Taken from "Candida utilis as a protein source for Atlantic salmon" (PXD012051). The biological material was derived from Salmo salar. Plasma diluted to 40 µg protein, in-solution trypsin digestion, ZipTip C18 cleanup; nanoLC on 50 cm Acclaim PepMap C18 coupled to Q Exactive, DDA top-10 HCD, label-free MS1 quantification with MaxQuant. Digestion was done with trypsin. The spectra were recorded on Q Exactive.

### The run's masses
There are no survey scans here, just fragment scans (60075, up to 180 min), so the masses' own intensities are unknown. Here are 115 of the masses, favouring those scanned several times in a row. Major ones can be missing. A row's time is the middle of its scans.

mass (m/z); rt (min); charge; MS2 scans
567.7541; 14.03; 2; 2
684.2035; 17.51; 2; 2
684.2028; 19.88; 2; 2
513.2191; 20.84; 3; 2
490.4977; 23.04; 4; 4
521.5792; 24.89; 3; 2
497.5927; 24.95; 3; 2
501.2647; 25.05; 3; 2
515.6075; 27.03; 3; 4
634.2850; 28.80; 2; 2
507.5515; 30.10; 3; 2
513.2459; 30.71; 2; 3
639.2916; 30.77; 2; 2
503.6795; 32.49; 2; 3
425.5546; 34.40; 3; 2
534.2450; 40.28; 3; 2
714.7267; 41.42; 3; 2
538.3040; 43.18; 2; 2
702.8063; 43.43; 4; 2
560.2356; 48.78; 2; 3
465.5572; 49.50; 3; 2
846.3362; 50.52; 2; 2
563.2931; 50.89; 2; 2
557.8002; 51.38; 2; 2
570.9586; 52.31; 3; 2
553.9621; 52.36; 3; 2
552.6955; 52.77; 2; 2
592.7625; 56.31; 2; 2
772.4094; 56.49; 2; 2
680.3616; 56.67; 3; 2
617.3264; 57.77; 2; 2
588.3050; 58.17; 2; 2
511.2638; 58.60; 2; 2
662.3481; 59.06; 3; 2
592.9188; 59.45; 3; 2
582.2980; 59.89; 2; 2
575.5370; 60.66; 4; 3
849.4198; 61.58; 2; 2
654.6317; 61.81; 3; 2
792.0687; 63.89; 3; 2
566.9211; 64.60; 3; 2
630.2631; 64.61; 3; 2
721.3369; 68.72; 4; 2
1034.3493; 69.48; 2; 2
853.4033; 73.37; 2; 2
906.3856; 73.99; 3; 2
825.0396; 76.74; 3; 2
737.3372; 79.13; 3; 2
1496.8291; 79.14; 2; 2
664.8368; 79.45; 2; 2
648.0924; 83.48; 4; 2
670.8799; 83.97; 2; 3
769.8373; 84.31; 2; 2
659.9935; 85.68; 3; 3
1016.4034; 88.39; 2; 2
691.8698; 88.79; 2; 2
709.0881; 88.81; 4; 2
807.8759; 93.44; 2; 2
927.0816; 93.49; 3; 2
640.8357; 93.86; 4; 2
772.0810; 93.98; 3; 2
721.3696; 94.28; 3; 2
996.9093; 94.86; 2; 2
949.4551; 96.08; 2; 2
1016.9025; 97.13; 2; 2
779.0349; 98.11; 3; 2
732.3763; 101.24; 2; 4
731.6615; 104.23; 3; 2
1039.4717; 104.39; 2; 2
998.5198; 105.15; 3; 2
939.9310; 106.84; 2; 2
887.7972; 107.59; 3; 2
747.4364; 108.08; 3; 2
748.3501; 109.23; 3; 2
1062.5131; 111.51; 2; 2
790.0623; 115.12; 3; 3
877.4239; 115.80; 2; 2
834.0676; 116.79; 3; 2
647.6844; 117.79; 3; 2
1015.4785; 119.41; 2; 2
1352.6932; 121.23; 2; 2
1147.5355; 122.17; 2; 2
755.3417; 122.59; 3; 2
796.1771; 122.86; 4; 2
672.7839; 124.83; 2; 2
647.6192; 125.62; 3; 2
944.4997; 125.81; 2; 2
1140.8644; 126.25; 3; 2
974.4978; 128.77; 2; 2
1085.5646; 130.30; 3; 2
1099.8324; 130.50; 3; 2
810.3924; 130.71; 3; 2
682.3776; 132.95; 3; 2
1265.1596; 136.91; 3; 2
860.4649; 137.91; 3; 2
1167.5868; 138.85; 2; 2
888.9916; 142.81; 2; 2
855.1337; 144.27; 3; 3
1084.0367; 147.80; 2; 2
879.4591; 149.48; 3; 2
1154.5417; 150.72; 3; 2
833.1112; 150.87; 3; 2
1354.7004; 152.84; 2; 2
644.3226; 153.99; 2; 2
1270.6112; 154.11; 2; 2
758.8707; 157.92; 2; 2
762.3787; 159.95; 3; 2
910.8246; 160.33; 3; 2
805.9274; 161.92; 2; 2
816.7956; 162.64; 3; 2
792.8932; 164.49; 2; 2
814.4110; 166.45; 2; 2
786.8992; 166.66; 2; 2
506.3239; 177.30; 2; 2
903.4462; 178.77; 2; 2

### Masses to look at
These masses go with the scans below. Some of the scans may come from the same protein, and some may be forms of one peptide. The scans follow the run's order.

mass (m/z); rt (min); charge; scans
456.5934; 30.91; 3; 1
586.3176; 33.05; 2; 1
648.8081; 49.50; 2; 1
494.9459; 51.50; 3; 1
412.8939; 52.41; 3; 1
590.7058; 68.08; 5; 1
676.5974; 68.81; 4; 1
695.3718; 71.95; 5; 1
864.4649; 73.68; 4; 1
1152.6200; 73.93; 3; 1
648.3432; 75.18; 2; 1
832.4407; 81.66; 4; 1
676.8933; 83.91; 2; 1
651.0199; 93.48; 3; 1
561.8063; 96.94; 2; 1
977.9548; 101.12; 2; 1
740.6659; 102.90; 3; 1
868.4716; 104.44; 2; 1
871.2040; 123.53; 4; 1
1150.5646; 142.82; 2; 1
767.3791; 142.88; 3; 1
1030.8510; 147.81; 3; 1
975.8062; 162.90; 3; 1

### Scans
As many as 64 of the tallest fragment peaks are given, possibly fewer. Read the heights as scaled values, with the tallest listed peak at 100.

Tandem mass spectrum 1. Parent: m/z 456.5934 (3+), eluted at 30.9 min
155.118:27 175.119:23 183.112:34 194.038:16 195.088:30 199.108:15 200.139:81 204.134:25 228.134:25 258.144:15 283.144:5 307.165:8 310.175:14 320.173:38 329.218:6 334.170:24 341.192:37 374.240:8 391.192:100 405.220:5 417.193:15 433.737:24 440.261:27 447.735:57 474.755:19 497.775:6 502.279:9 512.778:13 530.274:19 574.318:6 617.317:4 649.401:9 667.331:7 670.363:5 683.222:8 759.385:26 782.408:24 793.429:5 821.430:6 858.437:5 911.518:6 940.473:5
Identified fragments: y2-NH3 (258.14), b5++ (334.17), y3 (374.24), b6++ (391.19), b3 (417.19), b7++ (447.74), a4 (502.28), b4 (530.27), b5 (667.33)
Likeliest peptide: MRELHNLVVQK as its M+1 isotope
Certainty: 99%
Close rivals: none found
Protein: Multiple inositol polyphosphate phosphatase 1 (LOC106577007, A0A1S3N500)

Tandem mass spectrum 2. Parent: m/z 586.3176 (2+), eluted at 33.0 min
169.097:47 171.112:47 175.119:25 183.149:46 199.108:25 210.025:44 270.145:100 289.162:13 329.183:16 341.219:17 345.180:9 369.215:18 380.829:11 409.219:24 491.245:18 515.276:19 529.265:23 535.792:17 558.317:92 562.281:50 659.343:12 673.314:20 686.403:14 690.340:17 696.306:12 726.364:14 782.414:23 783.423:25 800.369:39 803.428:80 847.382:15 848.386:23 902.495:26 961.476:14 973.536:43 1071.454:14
Identified fragments: int(PA) (169.10), a2 (171.11), b2 (199.11), b3 (270.15), y3-H2O (329.18), a4 (341.22), b4 (369.22), y5 (491.25), y11++ (535.79), y6 (562.28), y7-NH3 (673.31), y7 (690.34), y8 (803.43), y9 (902.50), y10 (973.54)
Likeliest peptide: TPAVIQAGSEAK
Certainty: 99%
Close rivals: none found
Protein: Alpha-2-macroglobulin (LOC106580921, A0A1S3NRT6)

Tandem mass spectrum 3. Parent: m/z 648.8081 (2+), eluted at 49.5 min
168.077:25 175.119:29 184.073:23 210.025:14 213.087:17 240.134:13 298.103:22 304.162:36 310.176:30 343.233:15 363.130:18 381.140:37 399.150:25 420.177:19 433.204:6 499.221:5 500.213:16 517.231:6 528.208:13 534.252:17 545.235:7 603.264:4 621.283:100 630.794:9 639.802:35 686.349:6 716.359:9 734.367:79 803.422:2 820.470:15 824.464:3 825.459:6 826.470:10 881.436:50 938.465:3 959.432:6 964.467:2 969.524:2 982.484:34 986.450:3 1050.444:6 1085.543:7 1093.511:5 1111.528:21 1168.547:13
Identified fragments: b2-H2O (168.08), y1 (175.12), b3-NH3 (298.10), y2 (304.16), b4-NH3 (399.15), y3 (433.20), y4 (534.25), b5-H2O (545.24), y5 (621.28), precursor-H2O++ (639.80), y6-H2O (716.36), y6 (734.37), y7 (881.44), y8-H2O (964.47), y8 (982.48), y9-H2O (1093.51), y9 (1111.53), y10 (1168.55)
Likeliest peptide: QGETFLSTEER
Certainty: 99%
Close rivals: none found
Protein: Alpha-2-macroglobulin (LOC106580921, A0A1S3NRT6)

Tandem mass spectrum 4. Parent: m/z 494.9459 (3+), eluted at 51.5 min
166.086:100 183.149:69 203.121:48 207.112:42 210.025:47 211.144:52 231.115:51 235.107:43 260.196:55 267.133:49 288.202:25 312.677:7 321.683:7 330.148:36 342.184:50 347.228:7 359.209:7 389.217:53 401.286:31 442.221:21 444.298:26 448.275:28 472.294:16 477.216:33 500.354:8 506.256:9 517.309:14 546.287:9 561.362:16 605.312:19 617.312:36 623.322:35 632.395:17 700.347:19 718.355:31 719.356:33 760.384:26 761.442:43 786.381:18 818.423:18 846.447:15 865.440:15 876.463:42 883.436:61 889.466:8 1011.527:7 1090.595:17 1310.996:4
Identified fragments: y1 (166.09), b2-NH3 (211.14), y2 (267.13), int(PMT) (330.15), b3-NH3 (342.18), b3 (359.21), int(KPY) (389.22), y7++ (442.22), a4 (444.30), b4 (472.29), y4-H2O (477.22), int(KPYK) (517.31), y5-H2O (605.31), int(PYKPM) (617.31), y5 (623.32), int(PYKPMT) (718.36), y6 (786.38), y7 (883.44), y8 (1011.53)
Likeliest peptide: KVMIKPYKPMTF
Certainty: 99%
Close rivals: none found
Protein: Alpha-2-macroglobulin (LOC106580921, A0A1S3NRT6)

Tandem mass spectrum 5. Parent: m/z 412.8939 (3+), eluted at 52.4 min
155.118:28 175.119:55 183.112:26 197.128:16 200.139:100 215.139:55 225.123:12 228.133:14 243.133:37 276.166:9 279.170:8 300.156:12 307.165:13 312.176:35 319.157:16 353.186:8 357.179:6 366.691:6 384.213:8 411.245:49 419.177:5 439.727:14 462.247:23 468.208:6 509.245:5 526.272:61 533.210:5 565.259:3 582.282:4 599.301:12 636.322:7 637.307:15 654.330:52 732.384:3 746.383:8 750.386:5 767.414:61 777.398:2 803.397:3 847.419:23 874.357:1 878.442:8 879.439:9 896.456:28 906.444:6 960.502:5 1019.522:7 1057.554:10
Identified fragments: y1 (175.12), a2 (200.14), int(IE-CO) (215.14), int(IE-H2O) (225.12), b2 (228.13), int(IE) (243.13), y2 (312.18), y5-NH3++ (319.16), int(LQD) (357.18), y6++ (384.21), y3 (411.25), y7-H2O++ (439.73), y4-NH3 (509.25), y4 (526.27), y5-H2O (636.32), y5-NH3 (637.31), y5 (654.33), y6-NH3 (750.39), y6 (767.41), y7-H2O (878.44), y7-H2O isotope (879.44), y7 (896.46)
Likeliest peptide: NIIELQDVHR
Certainty: 99%
Close rivals: none found
Protein: Alpha-2-macroglobulin (LOC106580921, A0A1S3NRT6)

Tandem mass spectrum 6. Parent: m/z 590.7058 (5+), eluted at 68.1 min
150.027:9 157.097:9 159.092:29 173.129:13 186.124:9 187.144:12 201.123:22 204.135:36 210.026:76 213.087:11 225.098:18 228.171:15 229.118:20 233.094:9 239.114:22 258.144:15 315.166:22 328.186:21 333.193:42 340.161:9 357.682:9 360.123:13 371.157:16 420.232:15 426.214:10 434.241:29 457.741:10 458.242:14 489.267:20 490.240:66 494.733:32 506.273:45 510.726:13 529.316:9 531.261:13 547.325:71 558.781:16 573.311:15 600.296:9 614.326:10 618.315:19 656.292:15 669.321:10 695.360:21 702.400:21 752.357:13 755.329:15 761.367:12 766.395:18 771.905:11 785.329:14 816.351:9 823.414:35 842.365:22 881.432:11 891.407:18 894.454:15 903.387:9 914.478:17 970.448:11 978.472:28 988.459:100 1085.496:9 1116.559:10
Identified fragments: -
Likeliest peptide: unidentified

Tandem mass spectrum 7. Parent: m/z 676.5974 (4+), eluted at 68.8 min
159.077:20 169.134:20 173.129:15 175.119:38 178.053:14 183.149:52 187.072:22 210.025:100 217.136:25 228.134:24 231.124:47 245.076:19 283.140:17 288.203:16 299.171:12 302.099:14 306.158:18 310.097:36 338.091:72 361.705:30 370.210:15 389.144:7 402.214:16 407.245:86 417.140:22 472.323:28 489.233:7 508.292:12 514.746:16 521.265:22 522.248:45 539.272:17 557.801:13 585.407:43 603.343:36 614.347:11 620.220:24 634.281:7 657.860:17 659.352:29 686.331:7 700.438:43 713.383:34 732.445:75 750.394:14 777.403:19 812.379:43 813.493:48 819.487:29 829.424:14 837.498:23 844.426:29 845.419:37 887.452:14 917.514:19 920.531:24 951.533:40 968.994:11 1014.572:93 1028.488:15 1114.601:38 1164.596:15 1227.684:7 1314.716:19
Identified fragments: y1 (175.12), y2 (288.20), b3-H2O (402.21), y4 (472.32), int(PLYD) (489.23), b8-NH3++ (514.75), b4-H2O (539.27), y9++ (557.80), y5 (585.41), y10++ (614.35), y11++ (657.86), y6 (700.44), y12-NH3++ (713.38), b6-NH3 (750.39), y13-NH3++ (777.40), y7-H2O (819.49), y14++ (829.42), y7 (837.50), y8 (951.53), b8-NH3 (1028.49), y9 (1114.60), y10 (1227.68), y11 (1314.72)
Likeliest peptide: QYKHPLYDSQQSLYNHDIALLR as its M+1 isotope
Certainty: 95%
Close rivals: none found
Protein: Coagulation factor IX (f9a, A0A1S3STQ4)

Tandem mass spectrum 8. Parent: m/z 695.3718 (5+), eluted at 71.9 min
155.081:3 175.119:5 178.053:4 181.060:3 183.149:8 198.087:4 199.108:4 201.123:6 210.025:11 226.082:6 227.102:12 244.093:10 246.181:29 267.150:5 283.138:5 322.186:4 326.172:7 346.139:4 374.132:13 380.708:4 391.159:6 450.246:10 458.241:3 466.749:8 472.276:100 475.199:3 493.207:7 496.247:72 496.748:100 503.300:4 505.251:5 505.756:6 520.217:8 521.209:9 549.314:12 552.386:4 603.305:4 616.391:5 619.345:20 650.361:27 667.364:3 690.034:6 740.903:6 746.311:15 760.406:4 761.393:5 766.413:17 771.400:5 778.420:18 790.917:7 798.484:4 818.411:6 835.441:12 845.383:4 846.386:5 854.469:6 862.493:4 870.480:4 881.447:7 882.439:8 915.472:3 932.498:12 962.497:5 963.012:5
Identified fragments: y1 (175.12), int(PGQ) (283.14), y2 (322.19), y6-H2O++ (380.71), y3 (450.25), y8-NH3++ (458.24), y8++ (466.75), y4 (549.31), b5-CH4SO (552.39), b5 (616.39), y5 (650.36), b12++ (740.90), y6-H2O (760.41), y6-NH3 (761.39), y6 (778.42), y7-NH3 (818.41), y7 (835.44), b14++ (854.47), y8-NH3 (915.47), y8 (932.50), b16++ (962.50)
Likeliest peptide: KVM(ox)IKPYKPMTFVQTDKPIYNPGQTVQFR as its M+2 isotope
Certainty: 55%
Close rivals: KVM(ox)IKPYKPMTFVQTDKPIYN(deam)PGQTVQFR as its M+1 isotope - 15%; KVMIKPYKPM(ox)TFVQTDKPIYNPGQTVQFR as its M+2 isotope - 15%
Protein: Alpha-2-macroglobulin (LOC106580921, A0A1S3NRT6)

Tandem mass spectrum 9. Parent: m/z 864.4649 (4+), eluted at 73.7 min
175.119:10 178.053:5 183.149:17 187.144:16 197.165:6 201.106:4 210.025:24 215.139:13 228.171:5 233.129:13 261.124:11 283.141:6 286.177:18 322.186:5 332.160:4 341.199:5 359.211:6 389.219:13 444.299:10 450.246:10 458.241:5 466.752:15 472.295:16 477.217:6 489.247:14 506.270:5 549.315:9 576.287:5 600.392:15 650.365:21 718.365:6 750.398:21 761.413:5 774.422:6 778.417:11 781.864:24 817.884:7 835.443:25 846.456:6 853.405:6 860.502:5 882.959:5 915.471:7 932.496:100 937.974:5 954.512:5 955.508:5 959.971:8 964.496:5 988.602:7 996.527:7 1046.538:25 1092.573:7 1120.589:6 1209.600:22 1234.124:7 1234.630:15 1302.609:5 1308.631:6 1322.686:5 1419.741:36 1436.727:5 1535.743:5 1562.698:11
Identified fragments: y1 (175.12), b2 (228.17), int(PY-CO) (233.13), int(PY) (261.12), int(PGQ) (283.14), y2 (322.19), b3-H2O (341.20), b3 (359.21), int(KPY) (389.22), a4 (444.30), y3 (450.25), y8-NH3++ (458.24), y8++ (466.75), b4 (472.30), int(PMTF) (477.22), y4 (549.32), int(PMTFV) (576.29), b5 (600.39), y5 (650.37), y13++ (774.42), y6 (778.42), y7 (835.44), b7 (860.50), y8-NH3 (915.47), y8 (932.50), y16-NH3++ (937.97), b16++ (954.51), b8 (988.60), y9 (1046.54), y10 (1209.60), y21++ (1234.12), y21++ isotope (1234.63), y11 (1322.69), y12 (1419.74)
Likeliest peptide: KVMIKPYKPMTFVQTDKPIYNPGQTVQFR
Certainty: 99%
Close rivals: none found
Protein: Alpha-2-macroglobulin (LOC106580921, A0A1S3NRT6)

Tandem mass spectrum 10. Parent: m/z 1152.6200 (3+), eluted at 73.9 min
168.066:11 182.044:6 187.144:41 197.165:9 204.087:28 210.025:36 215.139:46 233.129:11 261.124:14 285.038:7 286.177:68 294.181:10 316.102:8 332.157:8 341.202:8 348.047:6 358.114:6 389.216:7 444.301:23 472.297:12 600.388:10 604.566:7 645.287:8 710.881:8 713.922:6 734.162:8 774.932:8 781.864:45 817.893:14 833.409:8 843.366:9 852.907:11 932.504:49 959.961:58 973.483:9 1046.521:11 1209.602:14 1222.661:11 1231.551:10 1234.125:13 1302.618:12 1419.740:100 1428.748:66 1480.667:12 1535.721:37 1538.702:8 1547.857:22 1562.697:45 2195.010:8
Identified fragments: b3-H2O (341.20), int(KPY) (389.22), a4 (444.30), b4 (472.30), b5 (600.39), y8 (932.50), y9 (1046.52), y10 (1209.60), y21++ (1234.13), y12 (1419.74), y13 (1547.86)
Likeliest peptide: KVMIKPYKPMTFVQTDKPIYNPGQTVQFR as its M+1 isotope
Certainty: 90%
Close rivals: none found
Protein: Alpha-2-macroglobulin (LOC106580921, A0A1S3NRT6)

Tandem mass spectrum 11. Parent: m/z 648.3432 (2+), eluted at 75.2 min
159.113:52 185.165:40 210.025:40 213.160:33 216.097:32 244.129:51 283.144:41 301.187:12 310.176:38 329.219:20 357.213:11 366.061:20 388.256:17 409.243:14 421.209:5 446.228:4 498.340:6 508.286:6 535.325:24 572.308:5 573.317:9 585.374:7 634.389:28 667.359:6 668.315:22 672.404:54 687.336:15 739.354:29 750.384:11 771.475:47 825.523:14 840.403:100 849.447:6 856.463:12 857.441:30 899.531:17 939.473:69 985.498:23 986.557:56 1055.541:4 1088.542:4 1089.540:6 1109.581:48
Identified fragments: a2 (159.11), b3 (244.13), a4 (329.22), b4 (357.21), y4 (508.29), y5 (668.32), y6 (739.35), y7 (840.40), y8 (939.47), y10 (1109.58)
Likeliest peptide: SVGLVTAC(cam)LYGR
Certainty: 99%
Close rivals: none found
Protein: Biotinidase-like (LOC123730898, A0ABM3E298)

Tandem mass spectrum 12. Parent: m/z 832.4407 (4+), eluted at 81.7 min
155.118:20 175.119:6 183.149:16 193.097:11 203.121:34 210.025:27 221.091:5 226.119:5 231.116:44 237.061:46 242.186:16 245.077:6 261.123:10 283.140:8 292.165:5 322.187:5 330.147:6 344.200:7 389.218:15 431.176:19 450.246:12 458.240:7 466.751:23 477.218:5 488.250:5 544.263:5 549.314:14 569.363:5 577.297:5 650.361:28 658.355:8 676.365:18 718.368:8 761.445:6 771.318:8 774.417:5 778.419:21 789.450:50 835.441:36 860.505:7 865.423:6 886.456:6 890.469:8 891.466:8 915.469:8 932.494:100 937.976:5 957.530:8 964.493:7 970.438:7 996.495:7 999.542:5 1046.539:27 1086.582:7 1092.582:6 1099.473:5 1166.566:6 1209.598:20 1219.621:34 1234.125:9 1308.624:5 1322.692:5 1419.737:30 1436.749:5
Relative to scan 9, the neutral mass is about 128.10 Da lighter. Recurring here: scan 9's y8, y8++, y9, y10, y11, y12, y13++ and y21++. Moved by the same mass, divided by the ion's charge: scan 9's b3 to 231.12 (b2 here), b4 to 344.20 (b3 here), b8 to 860.51 (b7 here), b16++ to 890.47 (b15++ here).
Identified fragments: y1 (175.12), a2 (203.12), b2 (231.12), int(IK) (242.19), int(PY) (261.12), int(PGQ) (283.14), int(YK) (292.17), y2 (322.19), int(PMT) (330.15), b3 (344.20), int(KPY) (389.22), y3 (450.25), y8-NH3++ (458.24), y8++ (466.75), int(PMTF) (477.22), int(PIYN) (488.25), y4 (549.31), y5 (650.36), y13++ (774.42), y6 (778.42), y7 (835.44), b7 (860.51), b15++ (890.47), y8-NH3 (915.47), y8 (932.49), y16-NH3++ (937.98), y9 (1046.54), y10 (1209.60), y21++ (1234.13), y11 (1322.69), y12 (1419.74)
Likeliest peptide: VMIKPYKPMTFVQTDKPIYNPGQTVQFR
Certainty: 99%
Close rivals: none found
Protein: Alpha-2-macroglobulin (LOC106580921, A0A1S3NRT6)

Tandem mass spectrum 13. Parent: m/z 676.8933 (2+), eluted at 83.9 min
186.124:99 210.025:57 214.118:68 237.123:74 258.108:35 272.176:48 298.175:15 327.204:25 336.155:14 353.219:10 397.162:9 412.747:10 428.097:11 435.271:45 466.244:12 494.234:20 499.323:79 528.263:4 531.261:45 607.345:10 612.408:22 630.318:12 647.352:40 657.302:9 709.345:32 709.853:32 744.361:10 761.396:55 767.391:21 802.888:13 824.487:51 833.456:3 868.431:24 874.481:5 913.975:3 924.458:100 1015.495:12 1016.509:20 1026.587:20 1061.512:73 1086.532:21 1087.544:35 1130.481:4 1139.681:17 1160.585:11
Identified fragments: a2 (186.12), b2 (214.12), b3 (327.20), int(PAIA) (353.22), y8++ (412.75), y5 (499.32), int(PDIPAI) (607.35), y6 (612.41), y8 (824.49), y10 (1026.59)
Likeliest peptide: NVLTTPDIPAIAK
Certainty: 90%
Close rivals: none found
Protein: Multiple inositol polyphosphate phosphatase 1 (LOC106577007, A0A1S3N500)

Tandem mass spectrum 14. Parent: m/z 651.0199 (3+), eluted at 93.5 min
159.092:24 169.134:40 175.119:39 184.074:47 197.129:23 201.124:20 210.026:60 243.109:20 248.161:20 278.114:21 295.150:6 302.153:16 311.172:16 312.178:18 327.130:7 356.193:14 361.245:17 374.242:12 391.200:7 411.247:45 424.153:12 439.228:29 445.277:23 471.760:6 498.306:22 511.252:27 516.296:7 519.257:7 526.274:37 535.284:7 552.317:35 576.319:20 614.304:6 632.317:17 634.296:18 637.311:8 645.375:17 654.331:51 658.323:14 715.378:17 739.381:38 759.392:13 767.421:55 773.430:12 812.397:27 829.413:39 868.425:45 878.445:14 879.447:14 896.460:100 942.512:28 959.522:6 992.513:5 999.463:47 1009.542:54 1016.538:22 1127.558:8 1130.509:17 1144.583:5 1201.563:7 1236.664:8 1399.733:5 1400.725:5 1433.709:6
Relative to scan 5, this peptide measures about 714.38 Da heavier. Shared peaks include scan 5's y1, y2, y3, y4, y5, y6 and y7. Moved by the same mass: that scan's b2 to 942.51 (b8 here).
Identified fragments: a2 (169.13), y1 (175.12), b2 (197.13), int(NQ) (243.11), int(YN) (278.11), y2-NH3 (295.15), b3 (311.17), y2 (312.18), int(NQL) (356.19), int(LYN) (391.20), y3 (411.25), b4 (439.23), int(NQLY) (519.26), y4 (526.27), b5-NH3 (535.28), b5 (552.32), y5-NH3 (637.31), y5 (654.33), b6 (715.38), y6 (767.42), b7-NH3 (812.40), b7 (829.41), y7-H2O (878.45), y7-H2O isotope (879.45), y7 (896.46), b8 (942.51), y8-NH3 (992.51), y8 (1009.54), y10 (1236.66), y11 (1399.73), y11 isotope (1400.73)
Likeliest peptide: PVNQLYNIIELQDVHR
Certainty: 99%
Close rivals: none found
Protein: Alpha-2-macroglobulin (LOC106580921, A0A1S3NRT6)

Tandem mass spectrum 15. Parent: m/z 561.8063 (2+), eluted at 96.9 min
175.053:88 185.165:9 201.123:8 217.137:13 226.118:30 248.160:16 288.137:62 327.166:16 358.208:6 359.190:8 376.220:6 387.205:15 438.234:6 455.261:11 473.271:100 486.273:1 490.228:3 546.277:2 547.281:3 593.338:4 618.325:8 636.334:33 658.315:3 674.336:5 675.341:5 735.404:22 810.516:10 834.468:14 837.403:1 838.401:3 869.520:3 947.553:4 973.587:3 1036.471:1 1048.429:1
Identified fragments: -
Likeliest peptide: none found

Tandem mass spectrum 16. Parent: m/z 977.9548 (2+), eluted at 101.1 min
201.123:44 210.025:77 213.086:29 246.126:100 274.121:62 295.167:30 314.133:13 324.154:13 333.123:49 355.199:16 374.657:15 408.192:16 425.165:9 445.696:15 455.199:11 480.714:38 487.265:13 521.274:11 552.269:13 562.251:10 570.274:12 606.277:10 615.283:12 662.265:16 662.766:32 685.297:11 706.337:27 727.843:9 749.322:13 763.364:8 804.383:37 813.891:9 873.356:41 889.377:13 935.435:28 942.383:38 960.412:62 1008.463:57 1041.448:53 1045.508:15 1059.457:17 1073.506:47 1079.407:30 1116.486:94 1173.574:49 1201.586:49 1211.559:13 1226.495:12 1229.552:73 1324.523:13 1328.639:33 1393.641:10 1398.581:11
Identified fragments: b2 (201.12), y2 (295.17), int(TAC(cam)) (333.12), y3 (455.20), b12-H2O++ (606.28), b12++ (615.28), b6 (685.30), b14-H2O++ (706.34), b8 (873.36), b9-H2O (942.38), b10-H2O (1041.45), b10 (1059.46), b11 (1116.49), b12-H2O (1211.56), b12 (1229.55), b13 (1328.64)
Likeliest peptide: VTMEHSGMSVGLVTAC(cam)LY
Certainty: 99%
Close rivals: none found
Protein: Biotinidase-like (LOC123730898, A0ABM3E298)

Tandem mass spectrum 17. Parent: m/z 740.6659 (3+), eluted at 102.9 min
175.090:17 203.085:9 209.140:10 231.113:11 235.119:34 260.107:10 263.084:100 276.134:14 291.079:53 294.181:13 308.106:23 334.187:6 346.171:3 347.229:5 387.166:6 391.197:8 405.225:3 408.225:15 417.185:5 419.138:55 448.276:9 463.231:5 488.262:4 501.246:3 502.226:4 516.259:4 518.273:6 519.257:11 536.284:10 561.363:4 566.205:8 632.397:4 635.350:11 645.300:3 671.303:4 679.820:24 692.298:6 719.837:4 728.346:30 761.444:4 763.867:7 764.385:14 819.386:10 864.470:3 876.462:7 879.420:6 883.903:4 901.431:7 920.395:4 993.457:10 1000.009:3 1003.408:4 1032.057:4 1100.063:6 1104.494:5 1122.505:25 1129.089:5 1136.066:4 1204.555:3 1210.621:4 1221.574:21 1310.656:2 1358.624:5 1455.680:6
Identified fragments: int(PH) (235.12), a2 (263.08), int(FQ) (276.13), b2 (291.08), y2 (294.18), int(PHV) (334.19), y3-NH3 (391.20), int(APHV) (405.23), y3 (408.23), b3 (419.14), int(PHVE) (463.23), y4-H2O (518.27), y4-NH3 (519.26), y4 (536.28), b4 (566.21), y5 (635.35), y11-NH3++ (671.30), y11++ (679.82), int(PHVEND) (692.30), y12-NH3++ (719.84), y12++ (728.35), y13++ (763.87), y6 (764.39), y14-NH3++ (819.39), y7 (879.42), y15++ (901.43), y8 (993.46), y9-H2O (1104.49), y9 (1122.51), y10-NH3 (1204.56), y10 (1221.57), y11 (1358.62), y12 (1455.68)
Likeliest peptide: C(pyrocam)FQFQAPHVENDEVQNFK
Certainty: 75%
Close rivals: something else - 25%
Protein: Alpha-2-macroglobulin (LOC106580921, A0A1S3NRT6), if the peptide is right

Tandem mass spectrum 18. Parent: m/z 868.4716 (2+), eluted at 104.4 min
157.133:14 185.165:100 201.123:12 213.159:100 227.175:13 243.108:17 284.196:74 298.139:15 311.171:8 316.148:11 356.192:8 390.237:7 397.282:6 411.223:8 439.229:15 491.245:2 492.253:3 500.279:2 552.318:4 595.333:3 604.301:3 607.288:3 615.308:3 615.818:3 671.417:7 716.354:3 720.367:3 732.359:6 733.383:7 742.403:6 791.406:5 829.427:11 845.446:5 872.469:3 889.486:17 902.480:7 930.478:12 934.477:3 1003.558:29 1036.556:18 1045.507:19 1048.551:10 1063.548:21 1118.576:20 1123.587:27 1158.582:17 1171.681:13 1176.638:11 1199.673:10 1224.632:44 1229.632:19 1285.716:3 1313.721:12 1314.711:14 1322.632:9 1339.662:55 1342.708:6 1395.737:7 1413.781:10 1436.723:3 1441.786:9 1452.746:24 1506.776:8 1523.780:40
Identified fragments: a2 (185.17), b2 (213.16), int(NQ) (243.11), b3 (284.20), int(PVN) (311.17), int(NQL) (356.19), b4 (397.28), int(PVNQ) (439.23), int(TSFR) (492.25), y6-NH3 (716.35), y6 (733.38), y7-NH3 (872.47), y7 (889.49), b9 (1003.56), y8 (1036.56), y9 (1123.59), a11 (1171.68), b11 (1199.67), y10 (1224.63), a12 (1285.72), b12 (1313.72), y11-NH3 (1322.63), y11 (1339.66), a13 (1413.78), b13 (1441.79), y12 (1452.75), y13 (1523.78)
Likeliest peptide: VIALDTSFRPVNQLY
Certainty: 99%
Close rivals: none found
Protein: Alpha-2-macroglobulin (LOC106580921, A0A1S3NRT6)

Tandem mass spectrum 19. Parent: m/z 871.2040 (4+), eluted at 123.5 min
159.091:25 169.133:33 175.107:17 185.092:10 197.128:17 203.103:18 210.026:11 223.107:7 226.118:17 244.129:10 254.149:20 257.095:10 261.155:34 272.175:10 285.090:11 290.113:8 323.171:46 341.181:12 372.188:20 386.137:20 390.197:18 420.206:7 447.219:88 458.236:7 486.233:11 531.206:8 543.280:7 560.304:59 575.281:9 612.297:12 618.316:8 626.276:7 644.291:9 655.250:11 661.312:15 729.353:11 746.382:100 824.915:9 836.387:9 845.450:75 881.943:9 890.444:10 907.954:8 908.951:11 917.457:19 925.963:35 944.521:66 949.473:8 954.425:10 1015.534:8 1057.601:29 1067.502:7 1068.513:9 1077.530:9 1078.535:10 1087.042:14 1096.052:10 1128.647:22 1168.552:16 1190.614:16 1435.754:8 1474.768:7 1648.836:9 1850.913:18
Identified fragments: imm. W (159.09), int(PV-CO) (169.13), a2 (175.11), b2-H2O (185.09), int(PV) (197.13), b2 (203.10), y2-NH3 (244.13), int(PVG) (254.15), y2 (261.16), int(PVGS) (341.18), y3-H2O (372.19), y3 (390.20), y4 (447.22), int(WIGE) (486.23), b6-NH3 (531.21), y5-NH3 (543.28), y5 (560.30), int(PVGSYA) (575.28), int(PLNSEA) (612.30), b7-NH3 (644.29), b7 (661.31), y6-NH3 (729.35), y6 (746.38), y7 (845.45), b17++ (890.44), b18-NH3++ (917.46), b18++ (925.96), y8 (944.52), b10 (1015.53), y9 (1057.60), b22-H2O++ (1087.04), b22++ (1096.05), y10 (1128.65), y22++ (1190.61), y13 (1435.75), b18 (1850.91)
Likeliest peptide: TTSSGNILQLSHPLNSEAPVGSYAIVVWIGENK
Certainty: 99%
Close rivals: none found
Protein: Alpha-2-macroglobulin (LOC106580921, A0A1S3NRT6)

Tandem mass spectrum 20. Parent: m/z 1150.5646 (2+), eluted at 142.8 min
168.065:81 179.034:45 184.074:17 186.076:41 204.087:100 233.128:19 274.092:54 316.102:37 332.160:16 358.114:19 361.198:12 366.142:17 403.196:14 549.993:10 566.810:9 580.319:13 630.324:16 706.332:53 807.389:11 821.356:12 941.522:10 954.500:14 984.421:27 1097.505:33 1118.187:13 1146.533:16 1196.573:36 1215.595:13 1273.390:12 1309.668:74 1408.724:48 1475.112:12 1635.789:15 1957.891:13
Identified fragments: int(PYA) (332.16), int(PYAA) (403.20), int(PYAANL) (630.32), y6 (706.33), y7 (821.36), y8 (984.42), y9 (1097.51), y10 (1196.57), y11 (1309.67), y12 (1408.72)
Likeliest peptide: MMPYAANLVLVLYDC(cam)SGNLR
Certainty: 90%
Close rivals: none found
Protein: Multiple inositol polyphosphate phosphatase 1 (LOC106577007, A0A1S3N500)

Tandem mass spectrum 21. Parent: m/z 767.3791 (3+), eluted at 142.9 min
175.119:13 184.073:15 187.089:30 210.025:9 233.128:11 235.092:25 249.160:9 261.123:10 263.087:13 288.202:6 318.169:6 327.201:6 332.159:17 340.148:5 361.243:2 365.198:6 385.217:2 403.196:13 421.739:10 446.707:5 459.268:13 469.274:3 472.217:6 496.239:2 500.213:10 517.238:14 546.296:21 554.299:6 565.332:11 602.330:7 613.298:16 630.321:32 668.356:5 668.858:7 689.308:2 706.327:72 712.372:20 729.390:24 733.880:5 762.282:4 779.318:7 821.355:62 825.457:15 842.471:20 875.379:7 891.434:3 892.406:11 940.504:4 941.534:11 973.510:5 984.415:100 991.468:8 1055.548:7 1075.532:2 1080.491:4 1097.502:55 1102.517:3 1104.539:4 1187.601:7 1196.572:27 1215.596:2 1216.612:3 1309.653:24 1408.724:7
Same neutral mass as scan 20, in a different charge state and at about the same time. Recurring here: scan 20's y6, y7, y8, y9, y10, y11 and y12.
Identified fragments: y1 (175.12), int(PY-CO) (233.13), a2 (235.09), int(PY) (261.12), b2 (263.09), y2 (288.20), int(NLV) (327.20), int(PYA) (332.16), y3-NH3 (385.22), int(PYAA) (403.20), y4 (459.27), int(PYAAN) (517.24), y5 (546.30), int(PYAANL) (630.32), y6-NH3 (689.31), y6 (706.33), b7 (779.32), y7 (821.36), b8-NH3 (875.38), b8 (892.41), y8 (984.42), b9 (991.47), y9 (1097.50), y10 (1196.57), y11 (1309.65), y12 (1408.72)
Likeliest peptide: MMPYAANLVLVLYDC(cam)SGNLR
Certainty: 99%
Close rivals: none found
Protein: Multiple inositol polyphosphate phosphatase 1 (LOC106577007, A0A1S3N500)

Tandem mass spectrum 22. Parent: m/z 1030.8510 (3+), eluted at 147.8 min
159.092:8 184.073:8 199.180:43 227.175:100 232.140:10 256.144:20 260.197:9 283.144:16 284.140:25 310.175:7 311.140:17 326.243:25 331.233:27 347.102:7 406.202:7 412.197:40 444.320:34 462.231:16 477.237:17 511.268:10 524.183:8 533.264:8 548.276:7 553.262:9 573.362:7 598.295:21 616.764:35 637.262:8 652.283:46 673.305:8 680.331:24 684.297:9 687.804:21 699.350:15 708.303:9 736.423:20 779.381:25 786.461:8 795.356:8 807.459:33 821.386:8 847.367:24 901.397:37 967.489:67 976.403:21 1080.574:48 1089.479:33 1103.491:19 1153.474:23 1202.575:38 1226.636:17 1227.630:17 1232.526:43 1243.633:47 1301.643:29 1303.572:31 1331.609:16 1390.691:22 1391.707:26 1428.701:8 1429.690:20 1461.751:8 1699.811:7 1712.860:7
Identified fragments: a2 (199.18), b2 (227.18), y2 (260.20), b3 (326.24), y3 (331.23), y4 (444.32), int(C(cam)AYE) (524.18), y5 (573.36), int(PYSHI) (598.30), y6 (736.42), b14++ (779.38), y7 (807.46), y8 (967.49), y9 (1080.57), b11 (1226.64), b11 isotope (1227.63), y10 (1243.63), y11 (1390.69), b13 (1428.70), y12 (1461.75), b16 (1699.81)
Likeliest peptide: LLVPYSHITSDMAEAAFYLC(cam)AYELAIK as its M+1 isotope
Certainty: 99%
Close rivals: none found
Protein: Multiple inositol polyphosphate phosphatase 1 (LOC106577007, A0A1S3N500)

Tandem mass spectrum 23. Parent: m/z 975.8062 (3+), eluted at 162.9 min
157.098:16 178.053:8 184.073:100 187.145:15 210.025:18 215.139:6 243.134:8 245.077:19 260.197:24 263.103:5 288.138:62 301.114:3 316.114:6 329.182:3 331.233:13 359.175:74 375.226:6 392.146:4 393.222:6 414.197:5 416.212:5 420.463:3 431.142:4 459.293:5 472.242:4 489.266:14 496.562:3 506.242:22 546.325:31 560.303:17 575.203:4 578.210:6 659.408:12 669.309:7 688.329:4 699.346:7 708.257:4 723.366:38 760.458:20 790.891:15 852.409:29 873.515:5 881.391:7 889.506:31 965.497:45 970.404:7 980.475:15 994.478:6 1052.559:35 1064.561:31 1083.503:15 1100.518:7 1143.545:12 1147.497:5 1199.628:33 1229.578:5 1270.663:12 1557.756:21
Identified fragments: a2 (187.15), b2 (215.14), y2 (260.20), int(AND) (301.11), int(DEA) (316.11), b3 (329.18), y3 (375.23), int(FDE) (392.15), int(ANDL) (414.20), b4 (416.21), int(DEAD) (431.14), y4-NH3 (472.24), y4 (489.27), y5 (560.30), b6 (699.35), y6 (723.37), y7 (852.41), y8 (965.50), b8-NH3 (970.40), y9 (1064.56), b9 (1100.52), b10-H2O (1229.58)
Likeliest peptide: TINSPWC(cam)QLFDEADALVLEYANDLK
Certainty: 99%
Close rivals: none found
Protein: Multiple inositol polyphosphate phosphatase 1 (LOC106577007, A0A1S3N500)

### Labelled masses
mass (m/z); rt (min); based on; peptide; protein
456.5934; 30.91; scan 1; MRELHNLVVQK as its M+1 isotope; Multiple inositol polyphosphate phosphatase 1 (A0A1S3N500)
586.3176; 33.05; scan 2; TPAVIQAGSEAK; Alpha-2-macroglobulin (A0A1S3NRT6)
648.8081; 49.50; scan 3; QGETFLSTEER; Alpha-2-macroglobulin (A0A1S3NRT6)
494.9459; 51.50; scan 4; KVMIKPYKPMTF; Alpha-2-macroglobulin (A0A1S3NRT6)
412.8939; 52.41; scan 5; NIIELQDVHR; Alpha-2-macroglobulin (A0A1S3NRT6)
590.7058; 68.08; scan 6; unlabelled; -
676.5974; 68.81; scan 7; QYKHPLYDSQQSLYNHDIALLR as its M+1 isotope; f9a
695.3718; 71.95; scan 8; KVM(ox)IKPYKPMTFVQTDKPIYNPGQTVQFR as its M+2 isotope (modification uncertain); Alpha-2-macroglobulin (A0A1S3NRT6)
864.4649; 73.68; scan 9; KVMIKPYKPMTFVQTDKPIYNPGQTVQFR; Alpha-2-macroglobulin (A0A1S3NRT6)
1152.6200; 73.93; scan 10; KVMIKPYKPMTFVQTDKPIYNPGQTVQFR as its M+1 isotope; Alpha-2-macroglobulin (A0A1S3NRT6)
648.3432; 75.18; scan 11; SVGLVTAC(cam)LYGR; Biotinidase-like (A0ABM3E298)
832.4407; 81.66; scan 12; VMIKPYKPMTFVQTDKPIYNPGQTVQFR; Alpha-2-macroglobulin (A0A1S3NRT6)
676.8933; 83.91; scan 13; NVLTTPDIPAIAK; Multiple inositol polyphosphate phosphatase 1 (A0A1S3N500)
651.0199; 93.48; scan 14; PVNQLYNIIELQDVHR; Alpha-2-macroglobulin (A0A1S3NRT6)
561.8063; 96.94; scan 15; unlabelled; -
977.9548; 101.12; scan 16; VTMEHSGMSVGLVTAC(cam)LY; Biotinidase-like (A0ABM3E298)
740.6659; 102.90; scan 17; C(pyrocam)FQFQAPHVENDEVQNFK (uncertain); Alpha-2-macroglobulin (A0A1S3NRT6), if the peptide is right
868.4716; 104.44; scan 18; VIALDTSFRPVNQLY; Alpha-2-macroglobulin (A0A1S3NRT6)
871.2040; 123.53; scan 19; TTSSGNILQLSHPLNSEAPVGSYAIVVWIGENK; Alpha-2-macroglobulin (A0A1S3NRT6)
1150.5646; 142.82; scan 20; MMPYAANLVLVLYDC(cam)SGNLR; Multiple inositol polyphosphate phosphatase 1 (A0A1S3N500)
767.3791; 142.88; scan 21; MMPYAANLVLVLYDC(cam)SGNLR; Multiple inositol polyphosphate phosphatase 1 (A0A1S3N500)
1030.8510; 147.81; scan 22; LLVPYSHITSDMAEAAFYLC(cam)AYELAIK as its M+1 isotope; Multiple inositol polyphosphate phosphatase 1 (A0A1S3N500)
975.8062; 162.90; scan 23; TINSPWC(cam)QLFDEADALVLEYANDLK; Multiple inositol polyphosphate phosphatase 1 (A0A1S3N500)

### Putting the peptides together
- Scans 1, 13, 20, 21, 22 and 23: 5 peptides of Multiple inositol polyphosphate phosphatase 1 (LOC106577007, A0A1S3N500). These scans cover residues 27-39, 97-107, 250-301 and 389-408 of its 461 residues.
- Scans 2, 3, 4, 5, 8, 9, 10, 12, 14, 18 and 19: 9 peptides of Alpha-2-macroglobulin (LOC106580921, A0A1S3NRT6). These scans cover residues 35-46, 106-170 and 179-211 of its 1461 residues. Scan 17 may belong here too.
- Scans 11 and 16: 2 peptides of Biotinidase-like (LOC123730898, A0ABM3E298). These scans cover residues 105-124 of its 129 residues.